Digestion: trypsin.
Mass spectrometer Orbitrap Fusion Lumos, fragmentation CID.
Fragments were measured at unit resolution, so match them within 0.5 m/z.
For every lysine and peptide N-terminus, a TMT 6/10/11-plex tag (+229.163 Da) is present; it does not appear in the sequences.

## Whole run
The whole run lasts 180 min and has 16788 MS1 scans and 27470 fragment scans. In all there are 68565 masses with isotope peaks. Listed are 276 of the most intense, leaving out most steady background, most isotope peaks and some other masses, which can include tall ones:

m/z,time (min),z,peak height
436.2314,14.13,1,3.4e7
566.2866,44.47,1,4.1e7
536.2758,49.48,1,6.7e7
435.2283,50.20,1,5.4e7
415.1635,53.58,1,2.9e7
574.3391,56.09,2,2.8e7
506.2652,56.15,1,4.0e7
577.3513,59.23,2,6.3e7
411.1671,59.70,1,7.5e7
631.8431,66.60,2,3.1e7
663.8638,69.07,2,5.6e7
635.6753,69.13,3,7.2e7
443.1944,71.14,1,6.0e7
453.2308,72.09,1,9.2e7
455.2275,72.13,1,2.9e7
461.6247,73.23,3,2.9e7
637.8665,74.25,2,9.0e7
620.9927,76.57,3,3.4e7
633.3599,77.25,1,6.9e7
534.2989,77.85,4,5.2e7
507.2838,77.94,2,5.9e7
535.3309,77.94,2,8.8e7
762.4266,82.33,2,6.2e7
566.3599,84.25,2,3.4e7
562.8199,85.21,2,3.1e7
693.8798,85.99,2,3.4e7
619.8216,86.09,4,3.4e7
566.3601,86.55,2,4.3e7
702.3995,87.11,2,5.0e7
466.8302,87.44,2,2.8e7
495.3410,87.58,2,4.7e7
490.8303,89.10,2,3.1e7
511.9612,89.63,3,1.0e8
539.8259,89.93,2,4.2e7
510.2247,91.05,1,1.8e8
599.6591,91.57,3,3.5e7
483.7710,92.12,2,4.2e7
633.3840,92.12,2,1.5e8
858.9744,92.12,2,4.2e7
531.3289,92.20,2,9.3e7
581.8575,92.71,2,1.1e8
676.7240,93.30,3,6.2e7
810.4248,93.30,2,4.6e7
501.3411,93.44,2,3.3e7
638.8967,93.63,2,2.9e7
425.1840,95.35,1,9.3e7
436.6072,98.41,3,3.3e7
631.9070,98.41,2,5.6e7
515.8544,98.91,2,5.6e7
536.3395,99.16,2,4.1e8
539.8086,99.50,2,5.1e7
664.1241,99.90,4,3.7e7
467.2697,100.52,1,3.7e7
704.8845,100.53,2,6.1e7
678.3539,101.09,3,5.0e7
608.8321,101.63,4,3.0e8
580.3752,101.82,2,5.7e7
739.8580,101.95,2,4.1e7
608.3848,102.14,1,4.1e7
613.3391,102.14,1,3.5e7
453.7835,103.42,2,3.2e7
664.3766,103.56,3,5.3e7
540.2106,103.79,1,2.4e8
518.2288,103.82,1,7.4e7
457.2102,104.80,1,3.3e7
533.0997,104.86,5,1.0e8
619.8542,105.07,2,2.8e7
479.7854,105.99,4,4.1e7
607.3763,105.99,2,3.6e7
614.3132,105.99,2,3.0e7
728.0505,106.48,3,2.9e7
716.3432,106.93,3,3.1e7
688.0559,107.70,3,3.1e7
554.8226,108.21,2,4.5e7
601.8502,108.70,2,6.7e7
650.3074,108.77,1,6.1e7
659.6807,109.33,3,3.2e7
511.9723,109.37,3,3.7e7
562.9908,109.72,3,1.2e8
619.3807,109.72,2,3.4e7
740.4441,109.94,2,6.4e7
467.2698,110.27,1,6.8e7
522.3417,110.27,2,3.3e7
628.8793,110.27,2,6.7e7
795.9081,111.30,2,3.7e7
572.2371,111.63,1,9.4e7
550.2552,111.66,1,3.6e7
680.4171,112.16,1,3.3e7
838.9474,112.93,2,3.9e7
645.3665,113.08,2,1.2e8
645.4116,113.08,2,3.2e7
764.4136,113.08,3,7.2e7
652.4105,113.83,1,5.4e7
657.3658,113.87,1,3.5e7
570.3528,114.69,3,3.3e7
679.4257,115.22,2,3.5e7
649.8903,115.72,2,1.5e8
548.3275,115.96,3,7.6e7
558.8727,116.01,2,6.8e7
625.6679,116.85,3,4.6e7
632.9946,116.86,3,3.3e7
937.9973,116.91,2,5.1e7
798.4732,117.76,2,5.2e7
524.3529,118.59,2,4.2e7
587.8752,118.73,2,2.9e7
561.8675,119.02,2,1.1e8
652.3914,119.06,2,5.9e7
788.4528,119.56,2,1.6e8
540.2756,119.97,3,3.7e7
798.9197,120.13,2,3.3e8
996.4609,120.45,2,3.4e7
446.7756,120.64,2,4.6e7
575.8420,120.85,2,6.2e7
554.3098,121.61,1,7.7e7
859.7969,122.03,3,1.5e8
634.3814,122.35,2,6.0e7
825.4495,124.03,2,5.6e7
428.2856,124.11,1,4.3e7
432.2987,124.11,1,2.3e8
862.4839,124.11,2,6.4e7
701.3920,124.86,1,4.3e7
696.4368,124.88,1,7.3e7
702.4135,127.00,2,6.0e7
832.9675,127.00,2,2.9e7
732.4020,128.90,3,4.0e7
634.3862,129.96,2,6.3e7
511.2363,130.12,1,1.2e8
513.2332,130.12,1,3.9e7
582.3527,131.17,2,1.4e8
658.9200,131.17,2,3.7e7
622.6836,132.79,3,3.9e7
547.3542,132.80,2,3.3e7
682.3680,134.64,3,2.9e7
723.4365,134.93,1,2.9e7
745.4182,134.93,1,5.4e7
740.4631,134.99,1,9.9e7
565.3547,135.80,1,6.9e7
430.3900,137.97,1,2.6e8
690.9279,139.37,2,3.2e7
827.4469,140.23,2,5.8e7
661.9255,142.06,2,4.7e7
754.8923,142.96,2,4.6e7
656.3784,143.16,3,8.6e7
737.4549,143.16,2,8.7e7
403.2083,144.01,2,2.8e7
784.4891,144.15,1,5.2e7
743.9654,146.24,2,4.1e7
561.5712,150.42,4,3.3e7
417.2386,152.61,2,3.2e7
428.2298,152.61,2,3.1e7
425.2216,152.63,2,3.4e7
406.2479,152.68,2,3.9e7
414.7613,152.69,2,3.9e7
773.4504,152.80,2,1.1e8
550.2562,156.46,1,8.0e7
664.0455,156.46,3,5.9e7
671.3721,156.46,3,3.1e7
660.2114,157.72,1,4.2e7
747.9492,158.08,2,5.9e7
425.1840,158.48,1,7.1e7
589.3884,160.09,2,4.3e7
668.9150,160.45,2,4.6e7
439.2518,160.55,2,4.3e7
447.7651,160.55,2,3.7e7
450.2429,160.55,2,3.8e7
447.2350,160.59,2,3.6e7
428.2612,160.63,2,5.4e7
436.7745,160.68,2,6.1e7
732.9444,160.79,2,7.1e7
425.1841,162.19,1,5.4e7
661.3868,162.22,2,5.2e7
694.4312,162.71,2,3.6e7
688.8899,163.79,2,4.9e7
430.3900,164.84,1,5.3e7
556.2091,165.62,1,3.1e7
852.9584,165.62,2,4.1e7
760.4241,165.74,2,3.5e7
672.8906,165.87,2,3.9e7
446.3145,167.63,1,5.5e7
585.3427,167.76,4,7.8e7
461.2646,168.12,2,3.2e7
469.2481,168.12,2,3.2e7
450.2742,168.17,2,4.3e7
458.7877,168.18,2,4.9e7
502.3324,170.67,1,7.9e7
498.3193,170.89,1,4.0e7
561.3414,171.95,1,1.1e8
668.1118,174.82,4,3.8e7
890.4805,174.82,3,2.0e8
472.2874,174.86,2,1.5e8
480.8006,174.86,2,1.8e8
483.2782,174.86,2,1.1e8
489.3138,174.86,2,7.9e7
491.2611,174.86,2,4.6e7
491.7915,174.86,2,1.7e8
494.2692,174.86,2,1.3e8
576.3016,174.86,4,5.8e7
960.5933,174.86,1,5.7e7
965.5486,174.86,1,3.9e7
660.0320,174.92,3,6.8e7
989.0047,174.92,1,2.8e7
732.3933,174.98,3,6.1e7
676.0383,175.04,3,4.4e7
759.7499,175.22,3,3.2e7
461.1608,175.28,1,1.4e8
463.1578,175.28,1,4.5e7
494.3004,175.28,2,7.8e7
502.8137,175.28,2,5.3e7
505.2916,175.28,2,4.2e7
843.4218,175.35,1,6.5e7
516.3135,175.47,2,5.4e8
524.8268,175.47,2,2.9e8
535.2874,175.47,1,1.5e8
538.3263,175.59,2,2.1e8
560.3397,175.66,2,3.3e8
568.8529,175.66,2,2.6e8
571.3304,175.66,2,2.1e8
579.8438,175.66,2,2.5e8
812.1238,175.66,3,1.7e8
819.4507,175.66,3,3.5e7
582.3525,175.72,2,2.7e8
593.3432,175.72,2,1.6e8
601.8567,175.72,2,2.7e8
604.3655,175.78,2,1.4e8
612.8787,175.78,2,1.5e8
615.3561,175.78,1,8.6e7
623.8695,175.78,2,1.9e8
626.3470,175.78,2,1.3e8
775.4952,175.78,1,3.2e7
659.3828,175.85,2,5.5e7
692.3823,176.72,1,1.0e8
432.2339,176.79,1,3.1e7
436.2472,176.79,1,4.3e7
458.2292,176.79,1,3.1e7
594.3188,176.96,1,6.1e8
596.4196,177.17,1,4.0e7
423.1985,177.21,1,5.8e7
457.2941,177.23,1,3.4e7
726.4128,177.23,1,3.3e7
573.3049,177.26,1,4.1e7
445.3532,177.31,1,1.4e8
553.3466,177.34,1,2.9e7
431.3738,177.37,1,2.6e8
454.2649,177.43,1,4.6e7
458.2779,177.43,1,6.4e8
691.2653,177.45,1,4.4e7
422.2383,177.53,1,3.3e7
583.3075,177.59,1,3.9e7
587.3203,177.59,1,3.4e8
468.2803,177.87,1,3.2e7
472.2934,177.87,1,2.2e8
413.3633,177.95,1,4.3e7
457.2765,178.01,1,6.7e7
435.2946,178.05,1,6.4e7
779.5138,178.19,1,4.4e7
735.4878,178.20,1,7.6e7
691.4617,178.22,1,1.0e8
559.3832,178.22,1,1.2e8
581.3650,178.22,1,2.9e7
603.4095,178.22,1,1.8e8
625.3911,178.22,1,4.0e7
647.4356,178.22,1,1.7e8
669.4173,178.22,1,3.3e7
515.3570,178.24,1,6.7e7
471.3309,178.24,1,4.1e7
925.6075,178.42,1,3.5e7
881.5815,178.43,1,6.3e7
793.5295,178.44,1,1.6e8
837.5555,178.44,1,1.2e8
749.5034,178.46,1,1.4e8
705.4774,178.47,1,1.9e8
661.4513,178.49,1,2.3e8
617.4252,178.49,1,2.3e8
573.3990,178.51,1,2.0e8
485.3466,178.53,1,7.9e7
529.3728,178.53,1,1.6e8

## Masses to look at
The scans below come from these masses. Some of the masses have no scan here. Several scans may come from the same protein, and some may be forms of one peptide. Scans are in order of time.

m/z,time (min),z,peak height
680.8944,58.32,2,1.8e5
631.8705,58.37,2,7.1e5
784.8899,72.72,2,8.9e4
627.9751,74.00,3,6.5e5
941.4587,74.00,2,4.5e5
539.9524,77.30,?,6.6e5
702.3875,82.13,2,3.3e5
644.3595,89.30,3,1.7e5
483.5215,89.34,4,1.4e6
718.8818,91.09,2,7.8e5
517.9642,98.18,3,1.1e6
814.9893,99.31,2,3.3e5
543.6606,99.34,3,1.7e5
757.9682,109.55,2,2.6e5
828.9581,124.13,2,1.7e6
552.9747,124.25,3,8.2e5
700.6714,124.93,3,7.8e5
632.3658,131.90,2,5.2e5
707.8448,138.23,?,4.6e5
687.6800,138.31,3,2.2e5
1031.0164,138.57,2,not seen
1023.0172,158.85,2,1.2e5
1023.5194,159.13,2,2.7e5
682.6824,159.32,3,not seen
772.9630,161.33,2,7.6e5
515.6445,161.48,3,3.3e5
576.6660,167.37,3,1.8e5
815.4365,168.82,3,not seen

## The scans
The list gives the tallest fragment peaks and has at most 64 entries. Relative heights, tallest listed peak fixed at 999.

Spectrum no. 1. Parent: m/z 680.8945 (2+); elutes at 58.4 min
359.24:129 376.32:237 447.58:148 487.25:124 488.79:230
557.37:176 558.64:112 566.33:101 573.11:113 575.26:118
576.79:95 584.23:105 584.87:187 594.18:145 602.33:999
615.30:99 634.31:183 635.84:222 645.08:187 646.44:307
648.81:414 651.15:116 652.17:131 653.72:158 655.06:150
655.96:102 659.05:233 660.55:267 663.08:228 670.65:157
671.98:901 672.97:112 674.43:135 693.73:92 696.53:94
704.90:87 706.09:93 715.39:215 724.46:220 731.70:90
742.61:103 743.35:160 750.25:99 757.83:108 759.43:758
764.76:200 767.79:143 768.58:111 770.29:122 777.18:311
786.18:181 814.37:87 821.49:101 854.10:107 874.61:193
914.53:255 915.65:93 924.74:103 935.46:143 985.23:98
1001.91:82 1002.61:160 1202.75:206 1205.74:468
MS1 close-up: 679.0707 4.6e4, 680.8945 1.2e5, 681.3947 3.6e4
Peak annotations:
mz,ion
376.32,y1 +K
575.26,y3 +QA
646.44,y4 +A
759.43,y5 +I
874.61,y6 +D
1002.61,y7 +Q
359.24,b1 +E
487.25,b2 +Q
602.33,b3 +D
715.39,b4 +I
914.53,b6 +AQ
557.37,y3-H2O
584.23,b3-H2O
671.98,precursor-H2O^2
915.65,b6+i
Proposed sequence: EQDIAQAK (confidence 0.99)

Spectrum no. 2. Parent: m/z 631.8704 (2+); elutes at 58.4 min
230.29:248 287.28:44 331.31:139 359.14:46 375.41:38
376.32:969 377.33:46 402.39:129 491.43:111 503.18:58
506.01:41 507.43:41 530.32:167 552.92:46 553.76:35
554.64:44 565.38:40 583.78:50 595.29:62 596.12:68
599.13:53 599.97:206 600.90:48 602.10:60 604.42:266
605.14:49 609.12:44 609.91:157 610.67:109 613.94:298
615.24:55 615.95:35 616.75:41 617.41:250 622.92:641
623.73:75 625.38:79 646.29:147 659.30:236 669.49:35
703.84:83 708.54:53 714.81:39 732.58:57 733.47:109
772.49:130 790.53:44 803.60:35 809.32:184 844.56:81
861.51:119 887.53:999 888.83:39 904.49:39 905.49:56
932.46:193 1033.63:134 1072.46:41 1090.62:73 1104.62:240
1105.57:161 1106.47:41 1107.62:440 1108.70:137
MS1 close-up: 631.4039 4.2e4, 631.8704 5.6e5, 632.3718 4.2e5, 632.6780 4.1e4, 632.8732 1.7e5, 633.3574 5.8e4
Peak annotations:
mz,ion
376.32,y1 +K
491.43,y2 +D
604.42,y3 +L
733.47,y4 +E
861.51,y5 +Q
932.46,y6 +A
331.31,b1 +T
402.39,b2 +A
530.32,b3 +Q
659.30,b4 +E
772.49,b5 +L
887.53,b6 +D
844.56,y5-NH3
622.92,precursor-H2O^2
377.33,y1+i
Proposed sequence: TAQELDK (confidence 0.99)

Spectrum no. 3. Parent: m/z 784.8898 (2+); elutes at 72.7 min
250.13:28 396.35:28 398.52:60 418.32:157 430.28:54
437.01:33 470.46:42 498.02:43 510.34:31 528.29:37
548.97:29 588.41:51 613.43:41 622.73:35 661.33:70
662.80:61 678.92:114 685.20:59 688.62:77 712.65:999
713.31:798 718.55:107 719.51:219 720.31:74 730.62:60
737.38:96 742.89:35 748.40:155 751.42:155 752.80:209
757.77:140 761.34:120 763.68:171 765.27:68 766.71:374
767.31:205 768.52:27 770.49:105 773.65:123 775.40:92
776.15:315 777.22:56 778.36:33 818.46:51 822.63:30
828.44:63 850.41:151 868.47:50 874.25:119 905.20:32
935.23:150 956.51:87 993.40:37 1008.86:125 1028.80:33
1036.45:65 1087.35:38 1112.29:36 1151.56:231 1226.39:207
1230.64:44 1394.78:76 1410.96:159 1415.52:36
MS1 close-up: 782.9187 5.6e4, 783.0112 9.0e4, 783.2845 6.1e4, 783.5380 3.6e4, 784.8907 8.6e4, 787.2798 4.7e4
Peak annotations:
mz,ion
418.32,y3 +NER
719.51,y6 +GED
818.46,y7 +V
1226.39,y11
430.28,b2 +LS
588.41,b4 +AS
751.42,b5 +Y
850.41,b6 +V
1036.45,b8 +GE
1151.56,b9 +D
1394.78,b11 +NE
776.15,precursor-H2O^2
720.31,y6+i
Proposed sequence: LSASYVGEDNER (confidence 0.99)

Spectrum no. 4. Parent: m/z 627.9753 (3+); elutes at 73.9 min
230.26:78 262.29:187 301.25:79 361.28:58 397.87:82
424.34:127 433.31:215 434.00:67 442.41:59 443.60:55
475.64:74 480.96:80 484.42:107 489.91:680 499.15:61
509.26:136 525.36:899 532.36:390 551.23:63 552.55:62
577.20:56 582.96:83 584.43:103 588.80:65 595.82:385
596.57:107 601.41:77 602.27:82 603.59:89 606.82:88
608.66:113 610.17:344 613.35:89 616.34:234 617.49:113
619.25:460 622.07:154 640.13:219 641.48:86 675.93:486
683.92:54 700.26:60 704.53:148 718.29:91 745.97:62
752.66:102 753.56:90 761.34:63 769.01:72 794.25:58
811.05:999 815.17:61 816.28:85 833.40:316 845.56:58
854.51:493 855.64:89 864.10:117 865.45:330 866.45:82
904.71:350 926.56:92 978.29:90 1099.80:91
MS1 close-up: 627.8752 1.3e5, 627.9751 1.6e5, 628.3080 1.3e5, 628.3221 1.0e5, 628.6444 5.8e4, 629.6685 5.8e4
Peak annotations:
mz,ion
262.29,y2 +SR
361.28,y3 +V
532.36,y5 +GN
603.59,y6 +A
718.29,y7 +D
833.40,y8 +D
904.71,y9 +A
509.26,y10^2 +I
301.25,b1 +A
551.23,b3 +YS
865.45,b7
489.91,b8^2 +I
525.36,b9^2 +A
582.96,b10^2 +D
675.93,b12^2 +DA
704.53,b13^2 +G
811.05,b15^2 +NV
854.51,b16^2 +S
480.96,b8-H2O^2
752.66,b14-H2O^2
845.56,b16-H2O^2
622.07,precursor-H2O^3
866.45,b7+i
Proposed sequence: AYSGEGAIADDAGNVSR (confidence 0.99)

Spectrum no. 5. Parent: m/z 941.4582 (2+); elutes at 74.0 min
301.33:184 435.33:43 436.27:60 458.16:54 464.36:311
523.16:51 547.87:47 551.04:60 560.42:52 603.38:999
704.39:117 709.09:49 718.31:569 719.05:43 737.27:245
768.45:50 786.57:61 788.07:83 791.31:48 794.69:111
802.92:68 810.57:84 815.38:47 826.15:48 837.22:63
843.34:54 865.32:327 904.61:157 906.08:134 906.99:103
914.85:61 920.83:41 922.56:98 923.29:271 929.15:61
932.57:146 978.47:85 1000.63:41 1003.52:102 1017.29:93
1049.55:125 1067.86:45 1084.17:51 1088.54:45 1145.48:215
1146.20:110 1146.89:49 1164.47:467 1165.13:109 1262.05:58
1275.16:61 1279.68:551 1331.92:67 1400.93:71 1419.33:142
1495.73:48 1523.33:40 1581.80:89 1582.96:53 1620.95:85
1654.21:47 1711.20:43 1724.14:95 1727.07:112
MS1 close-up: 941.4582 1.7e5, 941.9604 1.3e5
Same neutral mass as scan 4, in a different charge state and at about the same time. Recurring here: scan 4's b1, b7, y6, y7 and y9.
Peak annotations:
mz,ion
603.38,y6
718.31,y7 +D
904.61,y9 +AD
1017.29,y10 +I
1088.54,y11 +A
1145.48,y12 +G
1581.80,y16
791.31,y16^2
301.33,b1 +A
464.36,b2 +Y
737.27,b5 +SGE
865.32,b7 +GA
978.47,b8 +I
1049.55,b9 +A
1164.47,b10 +D
1279.68,b11 +D
1620.95,b15
458.16,y4-NH3
815.38,y8-H2O
436.27,a2
523.16,a3
932.57,precursor-H2O^2
1582.96,y16+i
Proposed sequence: AYSGEGAIADDAGNVSR (confidence 0.99)

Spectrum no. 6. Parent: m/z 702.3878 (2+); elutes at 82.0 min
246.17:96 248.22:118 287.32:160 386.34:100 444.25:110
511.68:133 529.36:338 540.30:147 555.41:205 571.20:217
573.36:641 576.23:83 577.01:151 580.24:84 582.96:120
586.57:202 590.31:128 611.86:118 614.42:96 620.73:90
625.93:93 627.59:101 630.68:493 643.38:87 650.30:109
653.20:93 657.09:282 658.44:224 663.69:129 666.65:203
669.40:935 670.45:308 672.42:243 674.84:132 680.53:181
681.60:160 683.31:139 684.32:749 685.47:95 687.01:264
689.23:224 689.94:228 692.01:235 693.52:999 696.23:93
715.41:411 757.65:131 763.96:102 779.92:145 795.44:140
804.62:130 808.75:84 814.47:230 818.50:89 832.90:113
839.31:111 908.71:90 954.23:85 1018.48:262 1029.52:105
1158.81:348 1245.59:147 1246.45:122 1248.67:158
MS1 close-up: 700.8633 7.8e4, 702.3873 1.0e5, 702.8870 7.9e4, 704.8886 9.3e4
Peak annotations:
mz,ion
246.17,y2 +AR
590.31,y5 +SQE
689.23,y6 +V
818.50,y7 +E
1018.48,y9 +SL
287.32,b1 +G
386.34,b2 +V
586.57,b4 +SL
715.41,b5 +E
814.47,b6 +V
1029.52,b8 +SQ
1158.81,b9 +E
693.52,precursor-H2O^2
Proposed sequence: GVSLEVSQEAR (confidence 0.99)

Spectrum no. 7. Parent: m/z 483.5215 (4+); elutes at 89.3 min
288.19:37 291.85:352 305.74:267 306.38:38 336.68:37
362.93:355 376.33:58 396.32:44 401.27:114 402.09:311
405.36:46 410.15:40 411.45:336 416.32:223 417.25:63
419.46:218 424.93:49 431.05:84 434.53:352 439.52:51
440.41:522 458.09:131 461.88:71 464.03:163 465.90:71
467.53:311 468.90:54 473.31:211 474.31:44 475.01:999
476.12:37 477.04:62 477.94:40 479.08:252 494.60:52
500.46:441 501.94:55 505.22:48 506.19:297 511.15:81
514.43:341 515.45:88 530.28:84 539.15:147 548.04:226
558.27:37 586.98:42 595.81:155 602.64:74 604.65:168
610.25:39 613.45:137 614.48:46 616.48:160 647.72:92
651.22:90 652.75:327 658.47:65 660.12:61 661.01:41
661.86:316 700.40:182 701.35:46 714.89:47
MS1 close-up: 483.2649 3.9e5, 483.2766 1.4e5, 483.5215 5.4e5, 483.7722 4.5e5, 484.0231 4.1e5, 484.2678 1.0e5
Peak annotations:
mz,ion
288.19,y2 +IR
401.27,y3 +L
514.43,y4 +I
613.45,y5 +V
604.65,y10^2
661.86,y11^2 +N
506.19,y13^3 +GH
416.32,b2 +GE
473.31,b3 +G
610.25,b4 +H
305.74,b4^2
362.93,b5^2 +N
616.48,b9^2
411.45,b9^3
440.41,b10^3 +S
511.15,b12^3 +VI
419.46,y7^2 or b6^2
548.04,y9^2 or b8^2
700.40,y6 or b11-H2O^2
479.08,precursor-H2O^4
417.25,b2+i
474.31,b3+i
515.45,y4+i
614.48,y5+i
Proposed sequence: GEGHNLQEHSVILIR (confidence 0.99)

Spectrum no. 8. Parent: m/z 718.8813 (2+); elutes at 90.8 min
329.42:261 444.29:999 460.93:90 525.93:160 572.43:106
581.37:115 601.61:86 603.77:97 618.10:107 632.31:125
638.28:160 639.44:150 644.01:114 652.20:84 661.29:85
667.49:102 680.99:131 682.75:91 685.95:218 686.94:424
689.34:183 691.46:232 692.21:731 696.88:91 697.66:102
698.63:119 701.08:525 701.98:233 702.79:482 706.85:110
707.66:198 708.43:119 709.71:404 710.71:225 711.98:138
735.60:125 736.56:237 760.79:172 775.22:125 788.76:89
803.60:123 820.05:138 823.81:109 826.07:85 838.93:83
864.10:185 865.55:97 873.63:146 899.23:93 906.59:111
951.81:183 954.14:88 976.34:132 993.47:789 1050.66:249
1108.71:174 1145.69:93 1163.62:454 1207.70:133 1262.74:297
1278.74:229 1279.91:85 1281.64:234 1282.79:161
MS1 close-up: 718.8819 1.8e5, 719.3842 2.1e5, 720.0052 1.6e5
Peak annotations:
mz,ion
736.56,y6
865.55,y7 +E
1108.71,y9 +DQ
329.42,b1 +V
572.43,b3 +DQ
1050.66,b7
1163.62,b8 +I
1262.74,b9 +V
1145.69,b8-H2O
444.29,y4 or b2
993.47,y8 or b6
709.71,precursor-H2O^2
Proposed sequence: VDQEYEGIVR (confidence 0.99)

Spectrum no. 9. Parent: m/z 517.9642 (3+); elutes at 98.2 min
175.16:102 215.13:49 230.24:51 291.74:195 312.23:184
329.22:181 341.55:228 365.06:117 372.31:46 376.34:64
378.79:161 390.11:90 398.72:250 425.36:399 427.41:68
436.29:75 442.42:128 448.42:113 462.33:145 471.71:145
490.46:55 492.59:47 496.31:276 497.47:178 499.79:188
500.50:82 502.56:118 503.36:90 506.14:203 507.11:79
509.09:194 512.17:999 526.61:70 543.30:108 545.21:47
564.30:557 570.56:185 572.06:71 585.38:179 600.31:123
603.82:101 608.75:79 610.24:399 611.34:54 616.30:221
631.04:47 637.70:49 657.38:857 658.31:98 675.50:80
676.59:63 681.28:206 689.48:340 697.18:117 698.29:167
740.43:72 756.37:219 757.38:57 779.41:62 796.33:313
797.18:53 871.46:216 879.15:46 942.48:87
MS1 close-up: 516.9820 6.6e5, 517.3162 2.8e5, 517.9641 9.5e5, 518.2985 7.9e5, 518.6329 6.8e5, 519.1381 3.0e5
Peak annotations:
mz,ion
175.16,y1 +R
312.23,y2 +H
425.36,y3 +L
496.31,y4 +A
610.24,y5 +N
681.28,y6 +A
341.55,y6^2
796.33,y7 +D
398.72,y7^2
448.42,y8^2 +V
329.22,b1 +V
442.42,b2 +L
543.30,b3 +T
600.31,b4 +G
657.38,b5 +G
756.37,b6 +V
378.79,b6^2
871.46,b7 +D
436.29,b7^2
942.48,b8 +A
471.71,b8^2
564.30,b10^2 +NA
689.48,b12^2 +LH
779.41,y7-NH3
427.41,b7-H2O^2
512.17,precursor-H2O^3
611.34,y5+i
658.31,b5+i
757.38,b6+i
797.18,y7+i
Proposed sequence: VLTGGVDANALHR (confidence 0.99)

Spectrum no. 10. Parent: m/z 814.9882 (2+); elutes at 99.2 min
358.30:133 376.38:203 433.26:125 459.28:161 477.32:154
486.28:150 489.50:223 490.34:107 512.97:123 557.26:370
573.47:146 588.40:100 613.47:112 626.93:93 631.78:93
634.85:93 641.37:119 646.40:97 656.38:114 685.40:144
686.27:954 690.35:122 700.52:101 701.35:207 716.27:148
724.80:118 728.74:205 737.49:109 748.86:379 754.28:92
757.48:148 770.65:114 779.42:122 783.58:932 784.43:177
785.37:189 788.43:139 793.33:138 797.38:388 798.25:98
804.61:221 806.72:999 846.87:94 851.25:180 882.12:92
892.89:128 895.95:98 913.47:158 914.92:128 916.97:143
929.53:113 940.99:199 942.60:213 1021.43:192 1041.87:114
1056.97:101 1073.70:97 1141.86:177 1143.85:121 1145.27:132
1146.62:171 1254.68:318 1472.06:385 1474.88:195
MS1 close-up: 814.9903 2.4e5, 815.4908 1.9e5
Peak annotations:
mz,ion
376.38,y1 +K
588.40,y3 +VL
358.30,b1 +Q
486.28,b2 +Q
557.26,b3 +A
685.40,b4 +Q
913.47,b6 +VE
1254.68,y9-NH3
Proposed sequence: QQAQVEQVLK (confidence 0.99)

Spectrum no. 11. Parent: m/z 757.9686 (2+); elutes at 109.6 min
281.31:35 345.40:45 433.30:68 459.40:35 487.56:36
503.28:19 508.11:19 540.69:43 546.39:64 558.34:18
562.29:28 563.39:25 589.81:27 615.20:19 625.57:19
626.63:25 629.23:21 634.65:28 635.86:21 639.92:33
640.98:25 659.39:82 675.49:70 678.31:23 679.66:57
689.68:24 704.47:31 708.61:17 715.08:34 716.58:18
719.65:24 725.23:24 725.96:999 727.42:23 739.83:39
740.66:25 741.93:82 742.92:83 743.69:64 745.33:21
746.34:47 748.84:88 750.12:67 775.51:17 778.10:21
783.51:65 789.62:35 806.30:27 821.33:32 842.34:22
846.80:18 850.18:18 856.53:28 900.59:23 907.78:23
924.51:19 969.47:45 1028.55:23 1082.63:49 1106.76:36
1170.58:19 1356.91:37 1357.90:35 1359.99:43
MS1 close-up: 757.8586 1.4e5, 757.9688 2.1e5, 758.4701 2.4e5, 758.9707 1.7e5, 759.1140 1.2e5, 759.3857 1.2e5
Peak annotations:
mz,ion
433.30,y2 +GK
546.39,y3 +I
659.39,y4 +I
900.59,y6 +QI
1028.55,y7 +Q
856.53,b6
969.47,b7 +I
1082.63,b8 +I
725.23,b5-H2O
459.40,a3
748.84,precursor-H2O^2
Proposed sequence: AGEQQIIIGK (confidence 0.98)

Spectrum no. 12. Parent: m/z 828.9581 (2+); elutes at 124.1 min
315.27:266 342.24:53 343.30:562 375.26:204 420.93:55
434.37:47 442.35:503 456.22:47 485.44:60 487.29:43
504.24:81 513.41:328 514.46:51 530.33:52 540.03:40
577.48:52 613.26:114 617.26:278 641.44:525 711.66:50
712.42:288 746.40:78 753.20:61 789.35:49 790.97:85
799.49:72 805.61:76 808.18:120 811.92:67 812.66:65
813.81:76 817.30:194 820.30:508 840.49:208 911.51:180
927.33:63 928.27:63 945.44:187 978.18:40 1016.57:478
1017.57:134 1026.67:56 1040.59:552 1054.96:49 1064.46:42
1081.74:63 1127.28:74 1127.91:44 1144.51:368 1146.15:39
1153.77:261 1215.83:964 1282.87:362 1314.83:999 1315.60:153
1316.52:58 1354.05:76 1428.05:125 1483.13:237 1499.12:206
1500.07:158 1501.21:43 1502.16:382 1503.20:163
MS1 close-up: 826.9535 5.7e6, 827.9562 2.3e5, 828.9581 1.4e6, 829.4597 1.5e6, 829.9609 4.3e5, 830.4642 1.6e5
Peak annotations:
mz,ion
375.26,y3 +AER
504.24,y4 +E
617.26,y5 +I
746.40,y6 +E
817.30,y7 +A
945.44,y8 +Q
1016.57,y9 +A
1144.51,y10 +Q
1215.83,y11 +A
1314.83,y12 +V
343.30,b1 +I
442.35,b2 +V
513.41,b3 +A
641.44,b4 +Q
712.42,b5 +A
840.49,b6 +Q
911.51,b7 +A
1040.59,b8 +E
1153.77,b9 +I
1282.87,b10 +E
487.29,y4-NH3
799.49,y7-H2O
927.33,y8-H2O
315.27,a1
485.44,a3
613.26,a4
820.30,precursor-H2O^2
514.46,b3+i
1017.57,y9+i
Proposed sequence: IVAQAQAEIEAER (confidence 0.99)

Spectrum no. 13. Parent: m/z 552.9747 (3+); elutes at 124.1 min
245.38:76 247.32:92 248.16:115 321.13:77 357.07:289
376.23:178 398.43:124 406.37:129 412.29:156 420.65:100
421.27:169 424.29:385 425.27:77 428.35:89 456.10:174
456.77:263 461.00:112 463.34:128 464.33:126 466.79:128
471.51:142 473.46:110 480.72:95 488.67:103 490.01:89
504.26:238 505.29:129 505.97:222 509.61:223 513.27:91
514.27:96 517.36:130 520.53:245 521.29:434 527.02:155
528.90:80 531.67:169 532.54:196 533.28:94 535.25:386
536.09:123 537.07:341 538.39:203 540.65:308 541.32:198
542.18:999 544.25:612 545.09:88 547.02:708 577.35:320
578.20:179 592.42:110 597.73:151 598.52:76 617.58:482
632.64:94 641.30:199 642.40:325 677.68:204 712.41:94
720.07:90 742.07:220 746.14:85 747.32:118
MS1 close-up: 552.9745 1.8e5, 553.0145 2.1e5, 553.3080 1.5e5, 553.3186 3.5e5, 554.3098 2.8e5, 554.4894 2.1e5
Same neutral mass as scan 12, in a different charge state and at about the same time. Shared peaks include that scan's b3, b4, b5, y4 and y5.
Peak annotations:
mz,ion
504.26,y4
617.58,y5 +I
473.46,y8^2 +QAE
513.27,b3 +IVA
641.30,b4 +Q
321.13,b4^2
712.41,b5 +A
521.29,b8^2 +QAE
577.35,b9^2 +I
677.68,b11^2 +EA
742.07,b12^2 +E
424.29,b2-H2O
547.02,precursor-H2O^3
425.27,b2-H2O+i
Proposed sequence: IVAQAQAEIEAER (confidence 0.99)

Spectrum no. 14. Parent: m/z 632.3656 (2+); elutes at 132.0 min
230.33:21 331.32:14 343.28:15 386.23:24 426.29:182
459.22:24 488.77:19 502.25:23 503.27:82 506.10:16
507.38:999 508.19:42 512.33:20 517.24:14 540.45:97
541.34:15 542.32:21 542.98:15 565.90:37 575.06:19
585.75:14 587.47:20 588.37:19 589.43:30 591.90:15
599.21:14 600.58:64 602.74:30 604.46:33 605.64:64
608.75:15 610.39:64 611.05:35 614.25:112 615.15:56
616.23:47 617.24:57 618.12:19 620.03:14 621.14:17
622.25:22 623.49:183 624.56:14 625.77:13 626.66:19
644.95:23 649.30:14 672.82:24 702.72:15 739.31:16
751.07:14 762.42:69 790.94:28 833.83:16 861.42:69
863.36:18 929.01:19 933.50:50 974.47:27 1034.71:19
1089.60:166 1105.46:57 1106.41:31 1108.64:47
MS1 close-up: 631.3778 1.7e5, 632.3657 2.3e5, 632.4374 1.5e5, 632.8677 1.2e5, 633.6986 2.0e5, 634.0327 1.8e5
Peak annotations:
mz,ion
933.50,y8
861.42,b6
974.47,b7 +L
1089.60,b8 +D
386.23,y3-NH3
623.49,precursor-H2O^2
Proposed sequence: TGNIFVLDR (confidence 0.98)

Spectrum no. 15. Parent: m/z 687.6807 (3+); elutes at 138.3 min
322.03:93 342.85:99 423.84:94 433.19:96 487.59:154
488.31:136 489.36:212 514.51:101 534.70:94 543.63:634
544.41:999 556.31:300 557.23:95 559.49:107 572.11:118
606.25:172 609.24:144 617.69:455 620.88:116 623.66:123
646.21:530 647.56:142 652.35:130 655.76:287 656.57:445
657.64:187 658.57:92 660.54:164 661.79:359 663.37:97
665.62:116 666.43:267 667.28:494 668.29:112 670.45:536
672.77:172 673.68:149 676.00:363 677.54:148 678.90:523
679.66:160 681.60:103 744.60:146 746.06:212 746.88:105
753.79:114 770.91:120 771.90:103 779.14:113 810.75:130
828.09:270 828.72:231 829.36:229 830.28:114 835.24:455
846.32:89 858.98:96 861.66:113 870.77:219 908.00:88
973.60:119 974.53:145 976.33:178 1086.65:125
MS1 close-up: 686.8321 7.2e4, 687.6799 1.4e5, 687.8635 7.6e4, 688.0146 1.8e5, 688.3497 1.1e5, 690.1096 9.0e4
Peak annotations:
mz,ion
322.03,y2 +M[+15.9949]R
556.31,y4 +YA
828.09,y7 +GSQ
488.31,y8^2 +F
973.60,b8
1086.65,b9 +L
543.63,b9^2
617.69,b10^2 +F
646.21,b11^2 +G
835.24,b14^2 +SQY
744.60,y13^2 or b13-H2O^2
557.23,y4+i
Proposed sequence: TSGVGDVQLFGSQYAM[+15.9949]R (confidence 0.99)

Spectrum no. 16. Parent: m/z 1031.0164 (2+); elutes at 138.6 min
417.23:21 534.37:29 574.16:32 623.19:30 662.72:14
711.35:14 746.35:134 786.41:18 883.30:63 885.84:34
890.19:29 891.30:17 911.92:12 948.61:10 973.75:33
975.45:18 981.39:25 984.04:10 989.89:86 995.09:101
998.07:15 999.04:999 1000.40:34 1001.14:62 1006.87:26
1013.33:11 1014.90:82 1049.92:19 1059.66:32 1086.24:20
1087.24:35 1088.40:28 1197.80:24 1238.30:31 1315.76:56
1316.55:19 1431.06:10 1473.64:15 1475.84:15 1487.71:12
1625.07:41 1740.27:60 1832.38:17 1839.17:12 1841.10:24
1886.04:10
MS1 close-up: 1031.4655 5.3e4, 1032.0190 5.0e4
Peak annotations:
mz,ion
1315.76,y11
574.16,b4
746.35,b6 +GD
973.75,b8 +VQ
Proposed sequence: TSGVGDVQLFGSQYAM[+15.9949]R (confidence 0.90)

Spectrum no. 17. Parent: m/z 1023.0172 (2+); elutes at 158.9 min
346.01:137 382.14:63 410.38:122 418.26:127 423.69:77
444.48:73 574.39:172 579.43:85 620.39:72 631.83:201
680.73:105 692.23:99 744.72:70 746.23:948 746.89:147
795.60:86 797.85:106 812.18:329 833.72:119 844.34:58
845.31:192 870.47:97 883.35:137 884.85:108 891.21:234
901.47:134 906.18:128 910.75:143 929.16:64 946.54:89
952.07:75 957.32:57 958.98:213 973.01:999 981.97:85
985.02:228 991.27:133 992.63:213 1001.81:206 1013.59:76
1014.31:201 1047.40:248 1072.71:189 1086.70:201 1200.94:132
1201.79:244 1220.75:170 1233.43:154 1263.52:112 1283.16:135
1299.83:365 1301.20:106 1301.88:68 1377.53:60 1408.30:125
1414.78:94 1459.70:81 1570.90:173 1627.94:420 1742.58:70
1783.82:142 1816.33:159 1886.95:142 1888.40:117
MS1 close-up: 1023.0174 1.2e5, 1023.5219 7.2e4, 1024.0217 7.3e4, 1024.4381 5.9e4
Against scan 16, this peptide measures about 16.00 Da lighter. The peaks in common include that scan's b4 and b6. Shifted by that mass: that scan's y11 to 1299.83.
Peak annotations:
mz,ion
812.18,y7
1072.71,y9 +LF
1299.83,y11 +VQ
1414.78,y12 +D
1570.90,y14 +VG
1627.94,y15 +G
418.26,b2 +TS
574.39,b4 +GV
746.23,b6 +GD
845.31,b7 +V
1086.70,b9 +QL
1014.31,precursor-H2O^2
Proposed sequence: TSGVGDVQLFGSQYAMR (confidence 0.99)

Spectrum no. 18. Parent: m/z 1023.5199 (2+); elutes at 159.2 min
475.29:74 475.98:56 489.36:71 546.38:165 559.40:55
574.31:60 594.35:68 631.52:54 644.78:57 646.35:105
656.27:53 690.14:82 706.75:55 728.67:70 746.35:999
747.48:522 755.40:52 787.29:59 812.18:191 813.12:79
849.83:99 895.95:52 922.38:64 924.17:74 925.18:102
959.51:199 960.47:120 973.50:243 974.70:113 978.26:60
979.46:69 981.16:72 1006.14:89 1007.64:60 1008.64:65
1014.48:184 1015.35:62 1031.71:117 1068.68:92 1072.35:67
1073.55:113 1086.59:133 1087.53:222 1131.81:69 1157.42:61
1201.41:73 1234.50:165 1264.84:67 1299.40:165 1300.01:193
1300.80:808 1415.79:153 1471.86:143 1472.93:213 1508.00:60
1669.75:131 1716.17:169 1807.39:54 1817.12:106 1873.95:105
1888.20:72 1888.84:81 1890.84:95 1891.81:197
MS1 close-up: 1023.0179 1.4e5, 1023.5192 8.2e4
Peak annotations:
mz,ion
755.40,y6
812.18,y7 +G
959.51,y8 +F
1072.35,y9 +L
1299.40,y11 +VQ
1471.86,y13 +GD
475.29,b3 +TSG
574.31,b4 +V
631.52,b5 +G
746.35,b6 +D
973.50,b8 +VQ
1086.59,b9 +L
1068.68,b9-H2O
546.38,a4
747.48,b6+i
813.12,y7+i
960.47,y8+i
974.70,b8+i
Proposed sequence: TSGVGDVQLFGSQYAMR picked at isotope +1 (confidence 0.90); TSGVGDVQ[+0.9840]LFGSQYAMR (confidence 0.05)

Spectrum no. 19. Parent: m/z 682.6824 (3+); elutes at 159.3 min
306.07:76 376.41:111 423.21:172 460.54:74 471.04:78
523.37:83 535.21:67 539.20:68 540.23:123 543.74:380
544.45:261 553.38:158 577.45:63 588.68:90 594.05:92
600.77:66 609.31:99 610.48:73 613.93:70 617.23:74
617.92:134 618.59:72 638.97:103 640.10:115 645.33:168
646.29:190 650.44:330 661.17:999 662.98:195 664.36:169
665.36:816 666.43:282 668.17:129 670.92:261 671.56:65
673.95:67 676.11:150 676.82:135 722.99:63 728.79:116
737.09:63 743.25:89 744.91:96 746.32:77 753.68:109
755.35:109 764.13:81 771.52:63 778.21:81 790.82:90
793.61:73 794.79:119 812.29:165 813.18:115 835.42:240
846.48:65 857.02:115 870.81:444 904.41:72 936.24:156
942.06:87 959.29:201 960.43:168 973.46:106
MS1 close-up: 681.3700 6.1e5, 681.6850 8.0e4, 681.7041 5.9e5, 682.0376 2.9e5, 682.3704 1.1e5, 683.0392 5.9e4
Peak annotations:
mz,ion
306.07,y2 +MR
540.23,y4 +YA
668.17,y5 +Q
755.35,y6 +S
812.29,y7 +G
959.29,y8 +F
600.77,y10^2 +QL
650.44,y11^2 +V
746.32,b6
973.46,b8 +VQ
543.74,b9^2 +L
617.23,b10^2 +F
753.68,b13^2 +GSQ
870.81,b15^2 +YA
936.24,b16^2 +M
Proposed sequence: TSGVGDVQLFGSQYAMR picked at isotope +1 (confidence 0.99)

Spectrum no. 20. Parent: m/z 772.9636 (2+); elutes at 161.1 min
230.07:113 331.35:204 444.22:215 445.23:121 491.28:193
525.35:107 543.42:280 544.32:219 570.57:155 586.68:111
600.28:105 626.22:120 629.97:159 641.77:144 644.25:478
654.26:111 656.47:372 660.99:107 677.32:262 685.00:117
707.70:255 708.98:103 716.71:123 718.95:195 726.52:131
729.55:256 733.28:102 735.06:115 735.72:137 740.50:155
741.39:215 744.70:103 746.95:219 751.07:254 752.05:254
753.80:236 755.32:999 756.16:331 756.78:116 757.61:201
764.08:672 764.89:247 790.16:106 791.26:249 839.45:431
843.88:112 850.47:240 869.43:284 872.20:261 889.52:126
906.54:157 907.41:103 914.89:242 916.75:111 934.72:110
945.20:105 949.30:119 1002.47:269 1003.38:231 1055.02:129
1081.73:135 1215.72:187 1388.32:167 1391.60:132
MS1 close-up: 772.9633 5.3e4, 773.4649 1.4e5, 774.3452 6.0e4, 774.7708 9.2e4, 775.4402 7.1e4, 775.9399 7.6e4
Peak annotations:
mz,ion
491.28,y4
677.32,y6 +GE
889.52,y8 +VI
1002.47,y9 +L
331.35,b1 +T
444.22,b2 +L
543.42,b3 +V
656.47,b4 +L
755.32,b5 +V
525.35,b3-H2O
850.47,b6-H2O
764.08,precursor-H2O^2
756.16,b5+i
Proposed sequence: TLVLVIGESTQR (confidence 0.99)

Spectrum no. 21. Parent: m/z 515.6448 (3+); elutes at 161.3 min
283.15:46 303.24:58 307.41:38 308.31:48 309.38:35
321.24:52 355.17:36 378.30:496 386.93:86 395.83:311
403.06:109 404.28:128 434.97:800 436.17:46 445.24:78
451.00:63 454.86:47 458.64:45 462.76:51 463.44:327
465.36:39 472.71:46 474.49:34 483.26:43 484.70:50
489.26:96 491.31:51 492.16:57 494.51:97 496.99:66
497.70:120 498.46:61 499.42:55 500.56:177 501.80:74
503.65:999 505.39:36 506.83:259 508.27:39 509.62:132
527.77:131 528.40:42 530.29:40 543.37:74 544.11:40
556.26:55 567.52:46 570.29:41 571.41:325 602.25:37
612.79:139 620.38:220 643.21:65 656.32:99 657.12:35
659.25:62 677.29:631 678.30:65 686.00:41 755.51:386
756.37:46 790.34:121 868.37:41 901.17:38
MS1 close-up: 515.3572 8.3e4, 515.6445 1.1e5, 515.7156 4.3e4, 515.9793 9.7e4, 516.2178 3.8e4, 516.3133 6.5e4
Same neutral mass as scan 20, in a different charge state and at about the same time. Recurring here: scan 20's b3, b4, b5, y4 and y6.
Peak annotations:
mz,ion
404.28,y3 +TQR
491.31,y4 +S
620.38,y5 +E
677.29,y6 +G
790.34,y7 +I
395.83,y7^2
445.24,y8^2 +V
543.37,b3 +TLV
656.32,b4 +L
755.51,b5 +V
378.30,b5^2
434.97,b6^2 +I
463.44,b7^2 +G
527.77,b8^2 +E
571.41,b9^2 +S
602.25,y5-H2O
386.93,y7-H2O^2
612.79,b10-H2O^2
509.62,precursor-H2O^3
657.12,b4+i
678.30,y6+i
756.37,b5+i
Proposed sequence: TLVLVIGESTQR (confidence 0.99)

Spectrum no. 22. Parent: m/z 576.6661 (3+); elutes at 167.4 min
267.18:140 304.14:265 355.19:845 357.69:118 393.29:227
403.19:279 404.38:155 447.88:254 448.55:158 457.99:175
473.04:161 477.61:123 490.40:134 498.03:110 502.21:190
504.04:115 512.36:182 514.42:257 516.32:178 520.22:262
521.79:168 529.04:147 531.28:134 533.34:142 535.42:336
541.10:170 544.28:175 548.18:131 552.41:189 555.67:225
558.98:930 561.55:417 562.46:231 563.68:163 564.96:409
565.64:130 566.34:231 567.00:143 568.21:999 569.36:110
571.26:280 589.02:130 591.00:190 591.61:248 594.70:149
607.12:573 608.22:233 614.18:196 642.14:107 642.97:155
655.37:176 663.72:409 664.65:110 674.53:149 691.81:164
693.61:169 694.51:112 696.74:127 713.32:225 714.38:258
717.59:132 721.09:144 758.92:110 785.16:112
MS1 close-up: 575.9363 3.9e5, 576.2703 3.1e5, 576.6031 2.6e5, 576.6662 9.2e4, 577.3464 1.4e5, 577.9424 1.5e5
Peak annotations:
mz,ion
304.14,y2 +ER
403.19,y3 +V
516.32,y4 +L
457.99,b7^2
514.42,b8^2 +L
607.12,b10^2 +NA
663.72,b11^2 +L
714.38,b5 or y13^2
Proposed sequence: AVTNVAELNALVER (confidence 0.90)

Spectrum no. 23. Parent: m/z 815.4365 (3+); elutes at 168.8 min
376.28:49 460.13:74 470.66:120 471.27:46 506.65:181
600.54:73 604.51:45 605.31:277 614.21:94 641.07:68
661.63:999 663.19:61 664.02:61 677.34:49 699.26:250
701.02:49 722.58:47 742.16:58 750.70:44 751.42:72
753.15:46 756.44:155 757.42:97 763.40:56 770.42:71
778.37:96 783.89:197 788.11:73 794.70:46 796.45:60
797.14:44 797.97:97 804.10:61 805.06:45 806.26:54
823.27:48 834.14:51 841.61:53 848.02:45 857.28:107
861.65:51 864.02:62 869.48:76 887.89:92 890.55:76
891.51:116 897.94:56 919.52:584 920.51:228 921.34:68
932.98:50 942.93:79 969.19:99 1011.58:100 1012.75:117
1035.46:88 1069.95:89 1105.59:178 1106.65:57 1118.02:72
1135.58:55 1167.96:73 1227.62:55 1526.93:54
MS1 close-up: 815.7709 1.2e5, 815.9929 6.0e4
Peak annotations:
mz,ion
919.52,y8
1105.59,y10 +GE
756.44,b6
869.48,b7 +I
614.21,b11^2
699.26,b13^2 +IG
763.40,b14^2 +E
1135.58,b21^2
661.63,b12-H2O^2
605.31,b11-H2O^2 or b11-NH3^2
1011.58,b9 or b19^2
757.42,b6+i
920.51,y8+i
1106.65,y10+i
Proposed sequence: GEAIGVIAAQSIGEPGTQLTM[+15.9949]R (confidence 0.85); GEAIGVIAAQSIGEP[+15.9949]GTQLTMR (confidence 0.05)

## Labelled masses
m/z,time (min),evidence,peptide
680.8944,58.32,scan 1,EQDIAQAK
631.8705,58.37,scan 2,TAQELDK
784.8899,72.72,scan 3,LSASYVGEDNER
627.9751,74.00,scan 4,AYSGEGAIADDAGNVSR
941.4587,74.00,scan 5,AYSGEGAIADDAGNVSR
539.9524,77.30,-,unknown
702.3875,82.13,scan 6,GVSLEVSQEAR
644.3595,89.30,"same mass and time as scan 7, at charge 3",GEGHNLQEHSVILIR
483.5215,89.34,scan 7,GEGHNLQEHSVILIR
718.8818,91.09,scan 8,VDQEYEGIVR
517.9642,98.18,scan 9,VLTGGVDANALHR
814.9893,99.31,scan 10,QQAQVEQVLK
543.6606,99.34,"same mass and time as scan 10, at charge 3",QQAQVEQVLK
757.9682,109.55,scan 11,AGEQQIIIGK
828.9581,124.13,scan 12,IVAQAQAEIEAER
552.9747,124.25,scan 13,IVAQAQAEIEAER
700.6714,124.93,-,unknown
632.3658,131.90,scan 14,TGNIFVLDR
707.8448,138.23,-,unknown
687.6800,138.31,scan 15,TSGVGDVQLFGSQYAM[+15.9949]R
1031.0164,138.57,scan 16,TSGVGDVQLFGSQYAM[+15.9949]R
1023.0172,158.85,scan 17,TSGVGDVQLFGSQYAMR
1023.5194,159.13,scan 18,TSGVGDVQLFGSQYAMR picked at isotope +1
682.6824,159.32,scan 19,TSGVGDVQLFGSQYAMR picked at isotope +1
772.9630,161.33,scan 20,TLVLVIGESTQR
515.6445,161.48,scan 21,TLVLVIGESTQR
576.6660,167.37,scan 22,AVTNVAELNALVER
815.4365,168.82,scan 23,GEAIGVIAAQSIGEPGTQLTM[+15.9949]R (site uncertain)